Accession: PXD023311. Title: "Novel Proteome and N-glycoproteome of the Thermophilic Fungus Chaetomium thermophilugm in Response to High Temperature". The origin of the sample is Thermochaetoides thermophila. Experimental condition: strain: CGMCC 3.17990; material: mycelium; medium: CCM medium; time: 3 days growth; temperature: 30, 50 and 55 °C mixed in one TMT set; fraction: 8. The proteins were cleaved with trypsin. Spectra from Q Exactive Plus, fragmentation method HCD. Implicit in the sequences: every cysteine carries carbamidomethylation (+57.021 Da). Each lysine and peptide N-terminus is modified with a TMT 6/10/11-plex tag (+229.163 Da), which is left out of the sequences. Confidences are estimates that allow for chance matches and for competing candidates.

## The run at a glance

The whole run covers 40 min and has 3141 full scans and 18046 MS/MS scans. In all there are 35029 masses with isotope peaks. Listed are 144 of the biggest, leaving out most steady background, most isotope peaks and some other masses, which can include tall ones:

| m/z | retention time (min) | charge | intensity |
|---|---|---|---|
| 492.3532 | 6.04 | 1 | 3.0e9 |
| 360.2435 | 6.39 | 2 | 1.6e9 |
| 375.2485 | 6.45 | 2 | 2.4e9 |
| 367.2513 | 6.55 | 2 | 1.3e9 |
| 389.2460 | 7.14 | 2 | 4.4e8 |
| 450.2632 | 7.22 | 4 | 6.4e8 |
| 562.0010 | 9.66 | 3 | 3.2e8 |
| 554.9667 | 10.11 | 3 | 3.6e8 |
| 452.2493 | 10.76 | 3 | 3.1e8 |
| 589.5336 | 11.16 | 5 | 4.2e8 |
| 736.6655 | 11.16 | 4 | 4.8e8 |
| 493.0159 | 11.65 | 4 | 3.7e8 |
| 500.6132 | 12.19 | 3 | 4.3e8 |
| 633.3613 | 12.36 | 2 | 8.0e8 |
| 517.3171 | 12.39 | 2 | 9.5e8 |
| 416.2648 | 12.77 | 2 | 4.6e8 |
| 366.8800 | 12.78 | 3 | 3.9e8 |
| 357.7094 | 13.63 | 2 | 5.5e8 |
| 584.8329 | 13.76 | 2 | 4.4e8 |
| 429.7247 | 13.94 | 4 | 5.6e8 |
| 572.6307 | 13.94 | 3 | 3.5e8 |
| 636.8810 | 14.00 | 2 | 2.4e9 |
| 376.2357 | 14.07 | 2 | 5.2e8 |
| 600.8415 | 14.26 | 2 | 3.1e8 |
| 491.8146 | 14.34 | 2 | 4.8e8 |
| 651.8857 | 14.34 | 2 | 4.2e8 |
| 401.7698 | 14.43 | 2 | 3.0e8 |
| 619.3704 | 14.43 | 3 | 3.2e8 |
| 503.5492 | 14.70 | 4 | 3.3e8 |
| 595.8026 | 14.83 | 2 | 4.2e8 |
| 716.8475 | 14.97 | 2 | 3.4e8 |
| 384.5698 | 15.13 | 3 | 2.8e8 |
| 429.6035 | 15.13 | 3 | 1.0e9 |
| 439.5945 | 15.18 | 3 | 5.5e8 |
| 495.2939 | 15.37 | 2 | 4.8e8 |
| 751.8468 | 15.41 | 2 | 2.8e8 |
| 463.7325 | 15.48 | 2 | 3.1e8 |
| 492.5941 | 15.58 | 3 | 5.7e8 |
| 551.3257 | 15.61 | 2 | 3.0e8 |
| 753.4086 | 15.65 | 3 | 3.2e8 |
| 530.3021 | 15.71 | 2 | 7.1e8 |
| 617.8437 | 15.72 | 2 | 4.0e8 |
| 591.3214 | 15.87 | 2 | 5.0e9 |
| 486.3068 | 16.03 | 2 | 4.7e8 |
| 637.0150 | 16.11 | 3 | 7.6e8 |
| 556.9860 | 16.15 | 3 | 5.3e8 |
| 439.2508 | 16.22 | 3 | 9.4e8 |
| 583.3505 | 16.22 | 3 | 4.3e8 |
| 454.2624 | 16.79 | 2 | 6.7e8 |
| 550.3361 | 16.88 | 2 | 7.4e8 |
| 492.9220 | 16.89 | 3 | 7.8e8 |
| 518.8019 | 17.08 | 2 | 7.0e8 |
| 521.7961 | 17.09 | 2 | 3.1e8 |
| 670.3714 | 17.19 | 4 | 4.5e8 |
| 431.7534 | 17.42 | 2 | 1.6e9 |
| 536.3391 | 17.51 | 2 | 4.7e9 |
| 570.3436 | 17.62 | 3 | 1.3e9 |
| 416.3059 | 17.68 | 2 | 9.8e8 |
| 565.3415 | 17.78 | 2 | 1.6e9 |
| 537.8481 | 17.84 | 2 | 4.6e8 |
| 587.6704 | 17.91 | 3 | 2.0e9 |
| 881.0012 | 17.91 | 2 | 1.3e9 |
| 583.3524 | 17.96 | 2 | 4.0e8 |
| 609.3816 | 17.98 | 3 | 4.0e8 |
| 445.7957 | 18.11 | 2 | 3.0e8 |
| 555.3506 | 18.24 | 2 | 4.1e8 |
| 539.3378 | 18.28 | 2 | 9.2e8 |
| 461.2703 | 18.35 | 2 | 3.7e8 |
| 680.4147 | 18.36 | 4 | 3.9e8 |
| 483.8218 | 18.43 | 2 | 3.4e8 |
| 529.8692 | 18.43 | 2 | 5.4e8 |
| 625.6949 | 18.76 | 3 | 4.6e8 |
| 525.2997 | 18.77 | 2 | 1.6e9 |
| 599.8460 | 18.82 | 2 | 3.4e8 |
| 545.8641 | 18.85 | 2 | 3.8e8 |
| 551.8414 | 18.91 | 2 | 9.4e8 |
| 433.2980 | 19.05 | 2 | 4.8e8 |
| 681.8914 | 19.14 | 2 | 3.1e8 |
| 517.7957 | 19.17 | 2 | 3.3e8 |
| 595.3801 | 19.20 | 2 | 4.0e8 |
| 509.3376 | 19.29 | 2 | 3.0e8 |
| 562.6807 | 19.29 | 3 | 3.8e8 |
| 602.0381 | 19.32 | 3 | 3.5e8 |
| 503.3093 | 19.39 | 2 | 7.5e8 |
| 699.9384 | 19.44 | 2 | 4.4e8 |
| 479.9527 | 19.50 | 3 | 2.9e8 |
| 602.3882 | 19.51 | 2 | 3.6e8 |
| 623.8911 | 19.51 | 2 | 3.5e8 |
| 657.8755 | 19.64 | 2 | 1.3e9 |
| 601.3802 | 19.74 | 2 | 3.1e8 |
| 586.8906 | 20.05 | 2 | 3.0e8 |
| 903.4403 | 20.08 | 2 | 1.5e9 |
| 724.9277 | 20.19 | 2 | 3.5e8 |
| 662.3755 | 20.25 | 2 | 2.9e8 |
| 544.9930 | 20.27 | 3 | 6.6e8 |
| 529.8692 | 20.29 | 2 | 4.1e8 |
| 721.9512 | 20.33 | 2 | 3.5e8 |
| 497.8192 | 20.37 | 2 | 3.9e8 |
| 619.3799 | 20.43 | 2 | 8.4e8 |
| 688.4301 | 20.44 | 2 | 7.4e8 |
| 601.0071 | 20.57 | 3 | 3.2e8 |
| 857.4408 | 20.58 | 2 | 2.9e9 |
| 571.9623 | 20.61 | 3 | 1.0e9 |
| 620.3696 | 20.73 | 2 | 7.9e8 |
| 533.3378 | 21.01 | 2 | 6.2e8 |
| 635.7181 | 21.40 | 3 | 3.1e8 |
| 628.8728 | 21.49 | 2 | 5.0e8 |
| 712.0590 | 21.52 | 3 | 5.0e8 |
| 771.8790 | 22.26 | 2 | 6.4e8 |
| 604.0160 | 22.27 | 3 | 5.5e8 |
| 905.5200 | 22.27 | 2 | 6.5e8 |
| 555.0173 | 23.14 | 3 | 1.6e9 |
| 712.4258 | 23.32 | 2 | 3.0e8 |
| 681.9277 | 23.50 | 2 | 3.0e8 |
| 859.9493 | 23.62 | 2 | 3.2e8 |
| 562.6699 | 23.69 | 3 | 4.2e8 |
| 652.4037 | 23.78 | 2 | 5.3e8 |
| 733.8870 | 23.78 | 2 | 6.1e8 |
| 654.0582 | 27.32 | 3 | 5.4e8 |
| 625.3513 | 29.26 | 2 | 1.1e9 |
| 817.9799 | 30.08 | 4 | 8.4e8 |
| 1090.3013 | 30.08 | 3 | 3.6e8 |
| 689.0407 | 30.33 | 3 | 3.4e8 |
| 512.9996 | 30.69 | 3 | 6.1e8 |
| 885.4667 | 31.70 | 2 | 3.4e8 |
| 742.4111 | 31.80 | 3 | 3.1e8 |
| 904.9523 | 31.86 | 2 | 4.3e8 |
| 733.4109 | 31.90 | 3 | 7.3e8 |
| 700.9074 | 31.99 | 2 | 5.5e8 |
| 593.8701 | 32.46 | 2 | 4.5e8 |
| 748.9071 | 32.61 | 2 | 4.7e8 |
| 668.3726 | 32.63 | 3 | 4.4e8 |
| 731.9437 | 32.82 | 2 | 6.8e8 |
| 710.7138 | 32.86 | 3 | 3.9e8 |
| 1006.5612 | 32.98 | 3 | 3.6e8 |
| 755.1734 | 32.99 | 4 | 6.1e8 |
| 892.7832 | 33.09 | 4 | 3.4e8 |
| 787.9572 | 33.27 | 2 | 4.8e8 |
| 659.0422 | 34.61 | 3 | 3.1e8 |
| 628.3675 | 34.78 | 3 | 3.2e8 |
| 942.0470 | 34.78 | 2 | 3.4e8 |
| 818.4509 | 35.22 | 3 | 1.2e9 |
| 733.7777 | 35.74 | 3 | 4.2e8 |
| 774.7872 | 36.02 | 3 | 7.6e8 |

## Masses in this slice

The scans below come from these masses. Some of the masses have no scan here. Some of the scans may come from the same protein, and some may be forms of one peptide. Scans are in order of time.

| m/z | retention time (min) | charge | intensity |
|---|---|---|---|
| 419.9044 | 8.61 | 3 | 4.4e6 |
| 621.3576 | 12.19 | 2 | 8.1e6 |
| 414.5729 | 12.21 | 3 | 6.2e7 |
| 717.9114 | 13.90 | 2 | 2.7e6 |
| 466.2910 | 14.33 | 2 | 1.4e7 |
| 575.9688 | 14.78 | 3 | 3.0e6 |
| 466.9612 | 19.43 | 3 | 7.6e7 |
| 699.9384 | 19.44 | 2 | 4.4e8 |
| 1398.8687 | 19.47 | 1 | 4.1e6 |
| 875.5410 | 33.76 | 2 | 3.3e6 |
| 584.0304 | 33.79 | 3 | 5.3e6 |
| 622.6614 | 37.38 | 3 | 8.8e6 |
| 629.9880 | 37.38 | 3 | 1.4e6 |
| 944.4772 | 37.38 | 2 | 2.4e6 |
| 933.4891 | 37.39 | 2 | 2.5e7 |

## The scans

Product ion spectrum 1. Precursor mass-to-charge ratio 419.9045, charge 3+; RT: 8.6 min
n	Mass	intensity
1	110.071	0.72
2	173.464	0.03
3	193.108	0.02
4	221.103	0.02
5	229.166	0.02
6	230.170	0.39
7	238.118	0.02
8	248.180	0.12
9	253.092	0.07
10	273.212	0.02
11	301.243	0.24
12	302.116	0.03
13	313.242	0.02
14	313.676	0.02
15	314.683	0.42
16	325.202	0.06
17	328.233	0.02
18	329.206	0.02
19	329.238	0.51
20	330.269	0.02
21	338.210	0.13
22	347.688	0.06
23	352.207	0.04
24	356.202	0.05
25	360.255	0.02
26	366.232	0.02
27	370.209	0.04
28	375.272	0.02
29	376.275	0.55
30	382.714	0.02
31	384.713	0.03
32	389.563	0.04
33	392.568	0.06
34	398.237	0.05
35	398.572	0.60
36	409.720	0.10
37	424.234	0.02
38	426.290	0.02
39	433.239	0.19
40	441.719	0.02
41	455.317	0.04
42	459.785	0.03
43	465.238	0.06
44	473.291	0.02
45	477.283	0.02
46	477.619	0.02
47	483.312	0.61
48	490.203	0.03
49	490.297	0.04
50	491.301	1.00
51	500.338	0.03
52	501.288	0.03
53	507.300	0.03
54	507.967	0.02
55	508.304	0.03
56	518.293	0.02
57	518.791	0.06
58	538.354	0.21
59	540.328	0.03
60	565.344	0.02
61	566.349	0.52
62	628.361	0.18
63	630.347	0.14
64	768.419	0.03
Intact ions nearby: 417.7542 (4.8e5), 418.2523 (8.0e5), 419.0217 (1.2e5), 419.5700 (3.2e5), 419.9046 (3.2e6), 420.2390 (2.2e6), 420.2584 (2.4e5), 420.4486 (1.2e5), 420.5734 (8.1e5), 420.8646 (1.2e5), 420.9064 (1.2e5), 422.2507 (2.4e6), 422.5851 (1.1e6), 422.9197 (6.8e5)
What each peak is:
110.071  imm H
230.170  cleaved tag
253.092  int HD
301.243  a1
302.116  int PGM(ox)
314.683  y3++
329.238  b1
376.275  y1
398.572  precursor-CH4SO+++
426.290  b2
433.239  y6-CH4SO++
441.719  b6++
455.317  a3
465.238  y6++
473.291  y2-H2O
483.312  b3
491.301  y2
566.349  b4-CH4SO
628.361  y3
630.347  b4
768.419  y5-CH4SO
Match: VPGM(ox)HDK
Estimated probability: 0.99
Also possible: nothing close
Protein: Guanylate kinase (CTHT_0035690, G0S705, Chaetomium thermophilum)

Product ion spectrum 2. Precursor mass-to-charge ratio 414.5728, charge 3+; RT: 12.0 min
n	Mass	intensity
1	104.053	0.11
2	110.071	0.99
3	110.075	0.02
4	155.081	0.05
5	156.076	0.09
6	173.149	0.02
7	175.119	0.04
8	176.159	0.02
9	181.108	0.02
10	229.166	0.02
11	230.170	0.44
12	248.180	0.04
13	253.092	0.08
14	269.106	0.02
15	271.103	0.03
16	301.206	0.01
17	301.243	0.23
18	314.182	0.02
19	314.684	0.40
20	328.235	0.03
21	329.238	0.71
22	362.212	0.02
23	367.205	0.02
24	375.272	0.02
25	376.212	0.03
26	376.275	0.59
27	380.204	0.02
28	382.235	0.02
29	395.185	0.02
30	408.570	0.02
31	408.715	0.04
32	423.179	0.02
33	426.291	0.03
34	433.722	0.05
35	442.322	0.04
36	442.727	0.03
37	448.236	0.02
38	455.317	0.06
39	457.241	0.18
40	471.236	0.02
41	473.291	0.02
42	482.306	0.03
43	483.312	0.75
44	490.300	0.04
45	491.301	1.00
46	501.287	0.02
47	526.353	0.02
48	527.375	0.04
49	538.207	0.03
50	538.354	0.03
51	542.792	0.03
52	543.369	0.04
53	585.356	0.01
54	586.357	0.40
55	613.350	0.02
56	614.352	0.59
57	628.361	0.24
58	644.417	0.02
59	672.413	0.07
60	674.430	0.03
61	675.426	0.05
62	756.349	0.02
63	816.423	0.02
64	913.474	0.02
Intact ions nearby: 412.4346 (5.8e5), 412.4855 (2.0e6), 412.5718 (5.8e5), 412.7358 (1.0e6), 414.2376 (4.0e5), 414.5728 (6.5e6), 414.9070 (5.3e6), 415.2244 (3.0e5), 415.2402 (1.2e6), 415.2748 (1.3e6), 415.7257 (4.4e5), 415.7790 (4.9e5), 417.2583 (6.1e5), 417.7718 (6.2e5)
Relative to scan 1, this peptide measures about 16.00 Da lighter. Shared peaks include that scan's b1, b2, b3, y1, y2, y3 and y3++. Moved by the same mass, divided by the ion's charge: scan 1's b4 to 614.352, b6++ to 433.722, y6++ to 457.241.
What each peak is:
104.053  imm M
110.071  imm H
155.081  int PG
230.170  cleaved tag
253.092  int HD
269.106  int MH
301.243  a1
314.684  y3++
329.238  b1
367.205  b5-H2O++
376.212  b5++
376.275  y1
380.204  y4++
408.570  precursor-H2O+++
408.715  y5++
423.179  int PGMH
426.291  b2
433.722  b6++
448.236  y6-H2O++
455.317  a3
457.241  y6++
473.291  y2-H2O
483.312  b3
491.301  y2
538.207  int PGMHD
586.357  a4
614.352  b4
628.361  y3
816.423  y5
913.474  y6
Match: VPGMHDK
Estimated probability: 0.99
Also possible: nothing close
Protein: Guanylate kinase (CTHT_0035690, G0S705, Chaetomium thermophilum)

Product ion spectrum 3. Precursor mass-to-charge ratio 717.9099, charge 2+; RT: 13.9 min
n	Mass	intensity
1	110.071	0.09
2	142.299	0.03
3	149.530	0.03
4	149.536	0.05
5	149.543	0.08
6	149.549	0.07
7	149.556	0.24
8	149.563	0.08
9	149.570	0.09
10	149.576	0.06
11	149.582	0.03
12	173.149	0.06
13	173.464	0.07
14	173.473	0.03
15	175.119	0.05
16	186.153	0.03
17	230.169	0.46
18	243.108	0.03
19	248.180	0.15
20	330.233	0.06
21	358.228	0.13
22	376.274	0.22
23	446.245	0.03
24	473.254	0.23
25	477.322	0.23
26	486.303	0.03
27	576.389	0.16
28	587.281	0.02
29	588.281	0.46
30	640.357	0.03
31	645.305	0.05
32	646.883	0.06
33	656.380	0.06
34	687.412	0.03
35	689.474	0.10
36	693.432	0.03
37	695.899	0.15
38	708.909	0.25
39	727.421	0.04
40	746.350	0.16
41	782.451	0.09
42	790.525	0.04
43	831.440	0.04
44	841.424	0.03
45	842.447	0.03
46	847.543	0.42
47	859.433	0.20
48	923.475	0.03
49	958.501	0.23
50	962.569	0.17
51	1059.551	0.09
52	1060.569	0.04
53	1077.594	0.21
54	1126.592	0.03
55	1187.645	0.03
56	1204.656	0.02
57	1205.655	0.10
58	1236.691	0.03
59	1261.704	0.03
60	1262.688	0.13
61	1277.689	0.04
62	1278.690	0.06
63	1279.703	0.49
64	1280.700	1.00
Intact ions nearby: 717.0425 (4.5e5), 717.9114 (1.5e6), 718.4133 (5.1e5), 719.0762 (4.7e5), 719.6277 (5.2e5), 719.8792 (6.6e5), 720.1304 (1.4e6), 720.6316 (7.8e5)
What each peak is:
230.169  cleaved tag
330.233  a1
358.228  b1
376.274  y1
473.254  b2
477.322  y2
576.389  y3
588.281  b3
645.305  b4
689.474  y4
708.909  precursor-H2O++
746.350  b5
790.525  y5
831.440  a6
841.424  b6-H2O
847.543  y6
859.433  b6
958.501  b7
962.569  y7
1059.551  b8
1060.569  y8-NH3
1077.594  y8
Match: QDDGTIVTK
Estimated probability: 0.99
Also possible: nothing close
Protein: 64 kDa mitochondrial NADH dehydrogenase-like protein (CTHT_0039370, G0S494, Chaetomium thermophilum)

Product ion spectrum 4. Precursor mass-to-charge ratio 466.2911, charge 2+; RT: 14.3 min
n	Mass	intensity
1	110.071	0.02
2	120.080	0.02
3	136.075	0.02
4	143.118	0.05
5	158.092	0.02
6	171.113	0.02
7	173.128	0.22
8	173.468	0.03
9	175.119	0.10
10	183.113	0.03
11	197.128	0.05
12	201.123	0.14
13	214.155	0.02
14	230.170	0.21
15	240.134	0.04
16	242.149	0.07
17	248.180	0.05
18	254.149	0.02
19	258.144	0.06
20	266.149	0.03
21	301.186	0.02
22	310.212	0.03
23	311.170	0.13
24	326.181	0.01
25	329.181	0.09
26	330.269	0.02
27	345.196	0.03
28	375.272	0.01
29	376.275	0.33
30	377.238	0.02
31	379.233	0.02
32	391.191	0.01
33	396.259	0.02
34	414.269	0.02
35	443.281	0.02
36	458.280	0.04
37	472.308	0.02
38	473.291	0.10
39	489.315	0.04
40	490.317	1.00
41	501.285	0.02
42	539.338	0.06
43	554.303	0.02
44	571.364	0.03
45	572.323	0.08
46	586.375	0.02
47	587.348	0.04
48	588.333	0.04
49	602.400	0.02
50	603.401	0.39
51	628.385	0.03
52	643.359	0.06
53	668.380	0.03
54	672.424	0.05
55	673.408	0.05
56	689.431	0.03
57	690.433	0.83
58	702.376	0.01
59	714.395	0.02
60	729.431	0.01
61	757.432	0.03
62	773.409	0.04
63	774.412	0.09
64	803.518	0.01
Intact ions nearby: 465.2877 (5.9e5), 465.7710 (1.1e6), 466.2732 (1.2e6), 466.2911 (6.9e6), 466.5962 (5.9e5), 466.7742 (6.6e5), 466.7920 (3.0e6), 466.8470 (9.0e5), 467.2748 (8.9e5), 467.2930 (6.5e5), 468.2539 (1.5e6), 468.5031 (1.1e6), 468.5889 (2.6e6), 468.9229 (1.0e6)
What each peak is: no assignments
Match: no confident match

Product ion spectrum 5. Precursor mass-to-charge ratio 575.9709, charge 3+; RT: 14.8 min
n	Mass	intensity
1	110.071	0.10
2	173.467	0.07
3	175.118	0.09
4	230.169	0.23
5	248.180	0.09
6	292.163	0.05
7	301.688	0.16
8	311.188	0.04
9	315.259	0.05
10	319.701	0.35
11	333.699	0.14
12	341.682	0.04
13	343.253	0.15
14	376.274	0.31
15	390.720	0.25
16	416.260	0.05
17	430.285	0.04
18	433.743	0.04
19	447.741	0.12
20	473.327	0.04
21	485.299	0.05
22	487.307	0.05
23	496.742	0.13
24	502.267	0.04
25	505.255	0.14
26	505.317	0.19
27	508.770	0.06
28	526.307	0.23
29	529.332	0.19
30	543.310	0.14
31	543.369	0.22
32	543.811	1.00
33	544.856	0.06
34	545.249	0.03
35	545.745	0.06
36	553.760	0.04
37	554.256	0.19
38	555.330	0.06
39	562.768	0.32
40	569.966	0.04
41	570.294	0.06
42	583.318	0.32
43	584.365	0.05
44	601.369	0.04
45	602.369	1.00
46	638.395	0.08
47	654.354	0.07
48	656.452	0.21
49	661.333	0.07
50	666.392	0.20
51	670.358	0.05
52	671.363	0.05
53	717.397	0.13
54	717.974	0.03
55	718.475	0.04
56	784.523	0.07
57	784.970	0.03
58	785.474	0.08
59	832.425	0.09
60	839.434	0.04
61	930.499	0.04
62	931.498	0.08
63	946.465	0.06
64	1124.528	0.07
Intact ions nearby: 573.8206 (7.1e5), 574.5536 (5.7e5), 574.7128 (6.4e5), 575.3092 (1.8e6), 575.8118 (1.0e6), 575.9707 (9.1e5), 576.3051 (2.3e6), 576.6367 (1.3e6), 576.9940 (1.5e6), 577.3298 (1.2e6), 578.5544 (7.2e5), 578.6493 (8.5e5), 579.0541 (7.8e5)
What each peak is:
110.071  imm H
230.169  cleaved tag
301.688  y3++
315.259  a1
333.699  b3++
343.253  b1
376.274  y1
390.720  b4++
447.741  b5++
487.307  y2-H2O
496.742  b6-NH3++
505.255  b6++
505.317  y2
529.332  b2
553.760  b7-H2O++
554.256  b7-NH3++
562.768  b7++
569.966  precursor-H2O+++
570.294  precursor-NH3+++
584.365  y3-H2O
602.369  y3
638.395  a3
666.392  b3
717.397  y4
832.425  y5
946.465  y6
1124.528  b7
Match: IWHNNDDPEK
Estimated probability: 0.99
Also possible: nothing close
Protein: Ribonuclease III-like protein (CTHT_0050320, G0SCV2, Chaetomium thermophilum)

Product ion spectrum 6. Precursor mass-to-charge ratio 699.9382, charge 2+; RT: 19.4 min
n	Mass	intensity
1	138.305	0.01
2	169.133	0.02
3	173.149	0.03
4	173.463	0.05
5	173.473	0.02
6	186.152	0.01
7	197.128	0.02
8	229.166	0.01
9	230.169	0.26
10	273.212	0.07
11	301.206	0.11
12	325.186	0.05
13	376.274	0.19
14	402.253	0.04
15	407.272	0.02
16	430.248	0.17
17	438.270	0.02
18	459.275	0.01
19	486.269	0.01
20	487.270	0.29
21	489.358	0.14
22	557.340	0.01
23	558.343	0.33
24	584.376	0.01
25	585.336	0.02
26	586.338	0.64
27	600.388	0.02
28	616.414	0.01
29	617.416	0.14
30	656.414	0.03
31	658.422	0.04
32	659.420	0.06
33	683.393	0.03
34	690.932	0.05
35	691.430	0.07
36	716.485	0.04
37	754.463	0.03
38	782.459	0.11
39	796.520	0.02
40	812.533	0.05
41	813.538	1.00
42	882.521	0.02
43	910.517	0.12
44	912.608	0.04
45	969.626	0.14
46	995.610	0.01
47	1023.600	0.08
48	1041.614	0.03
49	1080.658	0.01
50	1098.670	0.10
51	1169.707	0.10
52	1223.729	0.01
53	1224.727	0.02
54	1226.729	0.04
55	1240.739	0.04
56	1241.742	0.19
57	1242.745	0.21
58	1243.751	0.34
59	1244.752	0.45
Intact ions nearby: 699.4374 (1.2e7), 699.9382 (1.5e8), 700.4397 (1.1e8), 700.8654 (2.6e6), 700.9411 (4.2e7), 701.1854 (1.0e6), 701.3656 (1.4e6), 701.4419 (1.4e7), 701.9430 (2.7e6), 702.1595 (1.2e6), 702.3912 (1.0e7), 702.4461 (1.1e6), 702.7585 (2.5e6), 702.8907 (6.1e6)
What each peak is:
169.133  int VP-CO
197.128  int VP
230.169  cleaved tag
273.212  a1
301.206  b1
325.186  int PVQ
376.274  y1
402.253  a2
407.272  y5++
430.248  b2
438.270  int PVQL
459.275  a3
487.270  b3
489.358  y2
558.343  a4
586.338  b4
600.388  y3-NH3
617.416  y3
683.393  b5
690.932  precursor-H2O++
691.430  precursor-NH3++
716.485  y4
754.463  a6
782.459  b6
813.538  y5
882.521  a7
910.517  b7
912.608  y6
969.626  y7
995.610  a8
1023.600  b8
1080.658  y8-H2O
1098.670  y8
Match: AEGVPVQLK
Estimated probability: 0.99
Also possible: nothing close
Protein: 60S ribosomal protein l21-like protein (CTHT_0011760, G0S0Z3, Chaetomium thermophilum)

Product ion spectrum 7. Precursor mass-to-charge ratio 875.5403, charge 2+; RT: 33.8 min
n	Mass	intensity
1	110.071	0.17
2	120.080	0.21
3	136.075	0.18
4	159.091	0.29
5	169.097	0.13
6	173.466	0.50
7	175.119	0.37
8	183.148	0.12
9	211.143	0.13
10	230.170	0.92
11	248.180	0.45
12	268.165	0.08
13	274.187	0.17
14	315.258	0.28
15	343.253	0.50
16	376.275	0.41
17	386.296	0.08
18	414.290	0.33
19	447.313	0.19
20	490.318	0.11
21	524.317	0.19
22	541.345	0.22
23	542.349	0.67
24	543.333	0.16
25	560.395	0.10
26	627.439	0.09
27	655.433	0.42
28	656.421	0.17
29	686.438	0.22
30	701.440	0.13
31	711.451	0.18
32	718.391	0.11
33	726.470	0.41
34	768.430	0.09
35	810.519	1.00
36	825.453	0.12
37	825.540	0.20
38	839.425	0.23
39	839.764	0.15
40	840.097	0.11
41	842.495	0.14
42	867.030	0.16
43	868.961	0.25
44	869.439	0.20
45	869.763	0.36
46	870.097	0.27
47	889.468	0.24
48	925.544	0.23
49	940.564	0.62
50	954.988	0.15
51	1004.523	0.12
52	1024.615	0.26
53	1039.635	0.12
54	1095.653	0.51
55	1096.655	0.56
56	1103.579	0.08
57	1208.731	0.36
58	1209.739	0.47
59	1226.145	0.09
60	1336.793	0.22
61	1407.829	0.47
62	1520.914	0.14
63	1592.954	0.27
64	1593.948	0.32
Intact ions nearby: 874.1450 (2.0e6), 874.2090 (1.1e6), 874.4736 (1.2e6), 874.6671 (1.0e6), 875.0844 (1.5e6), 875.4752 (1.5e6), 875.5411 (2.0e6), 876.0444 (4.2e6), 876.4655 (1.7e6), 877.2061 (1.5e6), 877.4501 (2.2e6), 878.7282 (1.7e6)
What each peak is:
169.097  int PA
175.119  y1
183.148  int LP-CO
211.143  int LP
230.170  cleaved tag
268.165  int GLP
274.187  y2
315.258  a1
343.253  b1
386.296  a2
414.290  b2
524.317  y5-NH3
541.345  y5
542.349  b3
627.439  a4
655.433  b4
711.451  y7
726.470  b5
810.519  y8
825.540  b6
867.030  precursor-NH3++
925.544  y9
940.564  b7
1024.615  y10
1039.635  b8
1095.653  y11
1096.655  b9
1208.731  y12
1209.739  b10
1336.793  y13
1407.829  y14
Match: LAQLAVDVGLPAVVR
Estimated probability: 0.99
Also possible: nothing close
Protein: Ribonuclease III-like protein (CTHT_0050320, G0SCV2, Chaetomium thermophilum)

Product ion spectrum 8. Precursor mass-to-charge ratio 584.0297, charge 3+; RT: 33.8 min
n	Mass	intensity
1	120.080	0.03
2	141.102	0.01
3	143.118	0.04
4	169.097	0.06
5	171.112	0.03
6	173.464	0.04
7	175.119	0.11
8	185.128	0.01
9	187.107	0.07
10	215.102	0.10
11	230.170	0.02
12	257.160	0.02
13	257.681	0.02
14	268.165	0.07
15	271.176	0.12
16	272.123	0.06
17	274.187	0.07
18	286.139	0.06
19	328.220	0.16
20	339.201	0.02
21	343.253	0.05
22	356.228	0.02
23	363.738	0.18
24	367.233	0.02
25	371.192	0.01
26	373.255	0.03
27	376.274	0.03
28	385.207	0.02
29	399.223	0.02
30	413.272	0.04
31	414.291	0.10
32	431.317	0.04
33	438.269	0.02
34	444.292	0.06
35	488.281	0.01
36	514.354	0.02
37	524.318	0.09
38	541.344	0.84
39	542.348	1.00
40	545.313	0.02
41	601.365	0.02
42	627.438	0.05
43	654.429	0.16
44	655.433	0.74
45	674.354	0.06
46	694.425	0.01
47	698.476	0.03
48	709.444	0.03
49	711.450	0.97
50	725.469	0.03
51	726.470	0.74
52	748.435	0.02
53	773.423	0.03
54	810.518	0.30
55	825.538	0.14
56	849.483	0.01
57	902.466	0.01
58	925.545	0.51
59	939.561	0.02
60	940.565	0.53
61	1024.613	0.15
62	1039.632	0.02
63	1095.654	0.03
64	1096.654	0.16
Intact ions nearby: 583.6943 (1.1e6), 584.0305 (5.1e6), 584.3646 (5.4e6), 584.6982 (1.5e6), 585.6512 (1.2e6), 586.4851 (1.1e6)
The same neutral mass as scan 7, in a different charge state and at about the same time. Shared peaks include that scan's y1, y2, y5, y7, y8, y9, y10 and y11.
What each peak is:
141.102  int PA-CO
143.118  int AV-CO
169.097  int PA
171.112  int AV
175.119  y1
185.128  int LA
187.107  int VD-CO
215.102  int VD
230.170  cleaved tag
257.160  y2-NH3
268.165  int GLP
271.176  y5++
272.123  int DVG
274.187  y2
286.139  int AVD
339.201  int GLPA
343.253  b1
356.228  y7++
367.233  int VGLP
371.192  int VDVG
373.255  y3
385.207  int AVDV
399.223  int LAVD
414.291  b2
444.292  y4
514.354  a3
524.318  y5-NH3
541.344  y5
542.348  b3
627.438  a4
654.429  y6
655.433  b4
694.425  y7-NH3
698.476  a5
709.444  b5-NH3
711.450  y7
726.470  b5
810.518  y8
825.538  b6
925.545  y9
940.565  b7
1024.613  y10
1039.632  b8
1095.654  y11
1096.654  b9
Match: LAQLAVDVGLPAVVR
Estimated probability: 0.99
Also possible: nothing close
Protein: Ribonuclease III-like protein (CTHT_0050320, G0SCV2, Chaetomium thermophilum)

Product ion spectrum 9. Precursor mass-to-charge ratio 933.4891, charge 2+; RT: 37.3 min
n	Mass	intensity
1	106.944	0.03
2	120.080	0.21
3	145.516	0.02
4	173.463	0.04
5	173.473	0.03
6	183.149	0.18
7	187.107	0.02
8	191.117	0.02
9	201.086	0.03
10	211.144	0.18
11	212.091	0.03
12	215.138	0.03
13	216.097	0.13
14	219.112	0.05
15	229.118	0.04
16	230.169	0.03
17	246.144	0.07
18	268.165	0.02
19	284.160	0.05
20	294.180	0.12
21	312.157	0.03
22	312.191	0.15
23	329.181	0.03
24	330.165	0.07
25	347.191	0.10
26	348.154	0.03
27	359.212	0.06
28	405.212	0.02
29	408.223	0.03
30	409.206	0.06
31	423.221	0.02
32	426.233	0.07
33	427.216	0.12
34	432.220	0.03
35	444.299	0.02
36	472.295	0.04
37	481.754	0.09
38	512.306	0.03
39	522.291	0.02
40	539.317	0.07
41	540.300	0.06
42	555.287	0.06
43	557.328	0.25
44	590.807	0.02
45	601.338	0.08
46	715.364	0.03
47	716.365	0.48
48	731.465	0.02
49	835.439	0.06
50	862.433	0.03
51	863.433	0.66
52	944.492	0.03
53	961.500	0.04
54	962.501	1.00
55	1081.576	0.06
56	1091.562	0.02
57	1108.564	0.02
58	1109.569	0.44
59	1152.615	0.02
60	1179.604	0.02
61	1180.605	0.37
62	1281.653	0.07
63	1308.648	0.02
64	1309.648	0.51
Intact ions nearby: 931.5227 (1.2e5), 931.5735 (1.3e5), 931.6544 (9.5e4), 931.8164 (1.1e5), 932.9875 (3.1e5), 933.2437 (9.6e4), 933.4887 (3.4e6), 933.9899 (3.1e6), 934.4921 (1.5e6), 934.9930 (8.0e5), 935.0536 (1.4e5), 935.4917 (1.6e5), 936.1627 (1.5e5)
What each peak is:
120.080  imm F
183.149  int PL-CO
191.117  int FA-CO
201.086  int AE
211.144  int PL
215.138  int LT
216.097  int TN
219.112  int FA
229.118  y2-NH3
230.169  cleaved tag
246.144  y2
294.180  int PLT-H2O
312.191  int PLT
329.181  y3-H2O
330.165  y3-NH3
347.191  y3
348.154  int FAE
359.212  b1
426.233  int PLTN
444.299  a2
472.295  b2
539.317  y5-H2O
540.300  y5-NH3
557.328  y5
601.338  b3
716.365  b4
835.439  a5
863.433  b5
944.492  b6-H2O
962.501  b6
1081.576  a7
1091.562  b7-H2O
1109.569  b7
1152.615  a8
1180.605  b8
1281.653  a9
1309.648  b9
Match: ELEDFVFAEPLTNL
Estimated probability: 0.99
Also possible: nothing close
Protein: Guanylate kinase (CTHT_0035690, G0S705, Chaetomium thermophilum)

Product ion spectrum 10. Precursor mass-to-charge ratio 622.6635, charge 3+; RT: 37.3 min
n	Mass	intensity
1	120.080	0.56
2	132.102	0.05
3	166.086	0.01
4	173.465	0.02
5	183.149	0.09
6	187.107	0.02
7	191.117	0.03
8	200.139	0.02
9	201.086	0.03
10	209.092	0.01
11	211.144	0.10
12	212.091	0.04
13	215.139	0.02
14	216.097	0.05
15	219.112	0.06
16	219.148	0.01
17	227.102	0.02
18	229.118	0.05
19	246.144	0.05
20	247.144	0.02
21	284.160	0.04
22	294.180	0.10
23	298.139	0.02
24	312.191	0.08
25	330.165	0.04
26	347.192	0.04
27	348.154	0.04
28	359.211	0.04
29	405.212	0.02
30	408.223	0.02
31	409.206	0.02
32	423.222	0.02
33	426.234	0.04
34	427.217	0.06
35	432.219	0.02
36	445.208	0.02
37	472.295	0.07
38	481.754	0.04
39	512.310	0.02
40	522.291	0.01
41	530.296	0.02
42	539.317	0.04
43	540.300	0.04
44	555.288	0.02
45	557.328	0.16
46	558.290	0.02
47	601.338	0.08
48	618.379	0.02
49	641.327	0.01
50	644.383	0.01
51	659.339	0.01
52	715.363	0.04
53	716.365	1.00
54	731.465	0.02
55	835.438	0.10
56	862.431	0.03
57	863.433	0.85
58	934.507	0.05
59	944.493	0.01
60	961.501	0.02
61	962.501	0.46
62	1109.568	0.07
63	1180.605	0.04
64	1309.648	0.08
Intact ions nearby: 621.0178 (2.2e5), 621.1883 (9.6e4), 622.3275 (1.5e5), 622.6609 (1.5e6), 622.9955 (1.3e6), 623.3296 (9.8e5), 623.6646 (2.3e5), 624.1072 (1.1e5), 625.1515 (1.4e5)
The same neutral mass as scan 9, in a different charge state and at about the same time. The peaks in common include that scan's b5, b6, b7, b8, b9, y2, y3 and y5.
What each peak is:
120.080  imm F
132.102  y1
183.149  int PL-CO
191.117  int FA-CO
201.086  int AE
209.092  int EP-H2O
211.144  int PL
215.139  int LT
216.097  int TN
219.112  int FA
219.148  int FV-CO
227.102  int EP
229.118  y2-NH3
246.144  y2
247.144  int FV
294.180  int PLT-H2O
298.139  int AEP
312.191  int PLT
330.165  y3-NH3
347.192  y3
348.154  int FAE
359.211  b1
426.234  int PLTN
445.208  int FAEP
472.295  b2
539.317  y5-H2O
540.300  y5-NH3
557.328  y5
601.338  b3
716.365  b4
835.438  a5
863.433  b5
934.507  a6
944.493  b6-H2O
962.501  b6
1109.568  b7
1180.605  b8
1309.648  b9
Match: ELEDFVFAEPLTNL
Estimated probability: 0.99
Also possible: nothing close
Protein: Guanylate kinase (CTHT_0035690, G0S705, Chaetomium thermophilum)

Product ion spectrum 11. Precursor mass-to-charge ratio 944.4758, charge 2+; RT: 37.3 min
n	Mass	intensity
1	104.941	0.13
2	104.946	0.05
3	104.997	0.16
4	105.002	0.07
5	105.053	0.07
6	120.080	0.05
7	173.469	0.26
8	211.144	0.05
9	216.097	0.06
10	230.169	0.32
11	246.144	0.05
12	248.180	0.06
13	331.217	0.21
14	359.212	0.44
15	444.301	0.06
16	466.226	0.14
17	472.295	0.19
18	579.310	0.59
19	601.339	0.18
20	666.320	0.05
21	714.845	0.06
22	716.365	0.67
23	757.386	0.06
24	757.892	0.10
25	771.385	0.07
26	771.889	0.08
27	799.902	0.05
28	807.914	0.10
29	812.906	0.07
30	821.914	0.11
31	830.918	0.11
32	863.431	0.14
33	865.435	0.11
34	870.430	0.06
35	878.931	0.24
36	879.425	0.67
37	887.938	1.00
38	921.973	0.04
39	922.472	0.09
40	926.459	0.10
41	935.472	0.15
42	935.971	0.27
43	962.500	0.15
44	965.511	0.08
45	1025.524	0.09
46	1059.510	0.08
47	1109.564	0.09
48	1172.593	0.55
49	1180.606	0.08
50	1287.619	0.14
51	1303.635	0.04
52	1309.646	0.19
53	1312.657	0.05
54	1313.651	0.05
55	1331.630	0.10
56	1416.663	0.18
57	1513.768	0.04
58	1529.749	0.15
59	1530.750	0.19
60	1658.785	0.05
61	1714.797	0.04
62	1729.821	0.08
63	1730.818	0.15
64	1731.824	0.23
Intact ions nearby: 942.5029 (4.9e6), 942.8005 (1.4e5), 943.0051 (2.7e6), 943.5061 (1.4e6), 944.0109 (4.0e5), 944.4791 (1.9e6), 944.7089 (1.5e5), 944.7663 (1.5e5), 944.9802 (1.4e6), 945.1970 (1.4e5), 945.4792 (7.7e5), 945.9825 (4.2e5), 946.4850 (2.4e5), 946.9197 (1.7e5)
Against scan 10, the neutral mass is about 21.97 Da heavier. The peaks in common include that scan's b2, b3, b4, b5, b6, b7, b8 and y2. Shifted by that mass: that scan's b9 to 1331.630.
What each peak is:
120.080  imm F
230.169  cleaved tag
246.144  y2
331.217  a1
359.212  b1
444.301  a2
472.295  b2
601.339  b3
716.365  b4
863.431  b5
926.459  y8
935.472  precursor-H2O++
935.971  precursor-NH3++
962.500  b6
1025.524  y9
1109.564  b7
1172.593  y10
1180.606  b8
1287.619  y11
1303.635  a9
1331.630  b9
1416.663  y12
1529.749  y13
1530.750  y13 isotope
Match: ELEDFVFAEPLTNL with a sodium ion in place of a proton (+21.982 Da) (unlocalised)
Estimated probability: 0.90
Also possible: nothing close
Protein: Guanylate kinase (CTHT_0035690, G0S705, Chaetomium thermophilum)

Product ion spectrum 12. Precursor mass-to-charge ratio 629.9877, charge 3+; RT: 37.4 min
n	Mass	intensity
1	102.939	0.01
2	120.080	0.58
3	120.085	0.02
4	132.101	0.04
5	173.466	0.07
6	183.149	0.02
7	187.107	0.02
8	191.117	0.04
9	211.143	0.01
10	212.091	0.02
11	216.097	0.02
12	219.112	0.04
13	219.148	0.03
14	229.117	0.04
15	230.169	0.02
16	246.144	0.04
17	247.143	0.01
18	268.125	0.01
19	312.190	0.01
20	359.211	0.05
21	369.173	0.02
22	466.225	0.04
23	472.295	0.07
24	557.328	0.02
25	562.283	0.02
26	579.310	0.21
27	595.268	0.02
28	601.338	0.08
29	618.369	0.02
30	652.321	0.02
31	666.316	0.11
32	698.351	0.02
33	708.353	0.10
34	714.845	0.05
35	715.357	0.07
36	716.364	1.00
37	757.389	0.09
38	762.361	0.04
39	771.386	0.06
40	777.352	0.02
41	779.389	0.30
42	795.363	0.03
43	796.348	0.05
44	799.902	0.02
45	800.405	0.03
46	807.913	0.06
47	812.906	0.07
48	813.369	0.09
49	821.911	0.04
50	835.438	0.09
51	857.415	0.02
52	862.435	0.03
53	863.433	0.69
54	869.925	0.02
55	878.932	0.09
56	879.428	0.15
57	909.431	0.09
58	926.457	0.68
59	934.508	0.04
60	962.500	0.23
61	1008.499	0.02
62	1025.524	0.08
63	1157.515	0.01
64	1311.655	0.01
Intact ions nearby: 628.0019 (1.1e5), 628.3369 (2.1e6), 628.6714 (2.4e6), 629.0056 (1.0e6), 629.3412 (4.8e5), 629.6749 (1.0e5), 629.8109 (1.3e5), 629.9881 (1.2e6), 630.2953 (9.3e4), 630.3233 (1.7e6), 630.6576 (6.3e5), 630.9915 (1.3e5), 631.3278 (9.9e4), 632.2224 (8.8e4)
Same neutral mass as scan 11, at another charge and at about the same time. Recurring here: scan 11's b2, b3, b4, b5, b6, y2, y8 and y9.
What each peak is:
120.080  imm F
132.101  y1
183.149  int PL-CO
191.117  int FA-CO
211.143  int PL
216.097  int TN
219.112  int FA
219.148  int FV-CO
229.117  y2-NH3
230.169  cleaved tag
246.144  y2
247.143  int FV
312.190  int PLT
359.211  b1
472.295  b2
557.328  y5
601.338  b3
698.351  b4-H2O
708.353  y6
716.364  b4
762.361  y7-NH3
779.389  y7
835.438  a5
863.433  b5
909.431  y8-NH3
926.457  y8
934.508  a6
962.500  b6
1008.499  y9-NH3
1025.524  y9
Match: ELEDFVFAEPLTNL + a sodium ion in place of a proton (+21.982 Da) (site open)
Estimated probability: 0.90
Also possible: nothing close
Protein: Guanylate kinase (CTHT_0035690, G0S705, Chaetomium thermophilum)

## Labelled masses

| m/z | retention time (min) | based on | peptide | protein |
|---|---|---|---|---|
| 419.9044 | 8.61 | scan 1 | VPGM(ox)HDK | Guanylate kinase (G0S705) |
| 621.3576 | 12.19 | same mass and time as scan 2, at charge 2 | VPGMHDK | Guanylate kinase (G0S705) |
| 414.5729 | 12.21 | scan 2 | VPGMHDK | Guanylate kinase (G0S705) |
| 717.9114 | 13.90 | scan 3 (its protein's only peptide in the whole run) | QDDGTIVTK | 64 kDa mitochondrial NADH dehydrogenase-like protein (G0S494) (rests on one peptide) |
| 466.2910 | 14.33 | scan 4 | unknown | - |
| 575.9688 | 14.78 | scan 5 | IWHNNDDPEK | Ribonuclease III-like protein (G0SCV2) |
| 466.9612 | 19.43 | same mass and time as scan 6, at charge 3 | AEGVPVQLK | 60S ribosomal protein l21-like protein (G0S0Z3) |
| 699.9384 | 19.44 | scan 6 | AEGVPVQLK | 60S ribosomal protein l21-like protein (G0S0Z3) |
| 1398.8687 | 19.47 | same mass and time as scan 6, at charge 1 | AEGVPVQLK | 60S ribosomal protein l21-like protein (G0S0Z3) |
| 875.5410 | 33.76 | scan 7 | LAQLAVDVGLPAVVR | Ribonuclease III-like protein (G0SCV2) |
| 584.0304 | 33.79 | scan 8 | LAQLAVDVGLPAVVR | Ribonuclease III-like protein (G0SCV2) |
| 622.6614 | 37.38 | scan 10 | ELEDFVFAEPLTNL | Guanylate kinase (G0S705) |
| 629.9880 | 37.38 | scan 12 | ELEDFVFAEPLTNL + a sodium ion in place of a proton (+21.982 Da) (site open) | Guanylate kinase (G0S705) |
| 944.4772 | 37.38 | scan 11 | ELEDFVFAEPLTNL with a sodium ion in place of a proton (+21.982 Da); the site is not settled | Guanylate kinase (G0S705) |
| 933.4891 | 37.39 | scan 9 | ELEDFVFAEPLTNL | Guanylate kinase (G0S705) |

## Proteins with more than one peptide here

- Scans 1, 2, 9, 10, 11 and 12: 2 peptides of Guanylate kinase (CTHT_0035690, G0S705, Chaetomium thermophilum). These scans cover residues 165-171 and 184-197 of its 197 residues.
- Scans 5, 7 and 8: 2 peptides of Ribonuclease III-like protein (CTHT_0050320, G0SCV2, Chaetomium thermophilum). These scans cover residues 89-98 and 202-216 of its 539 residues.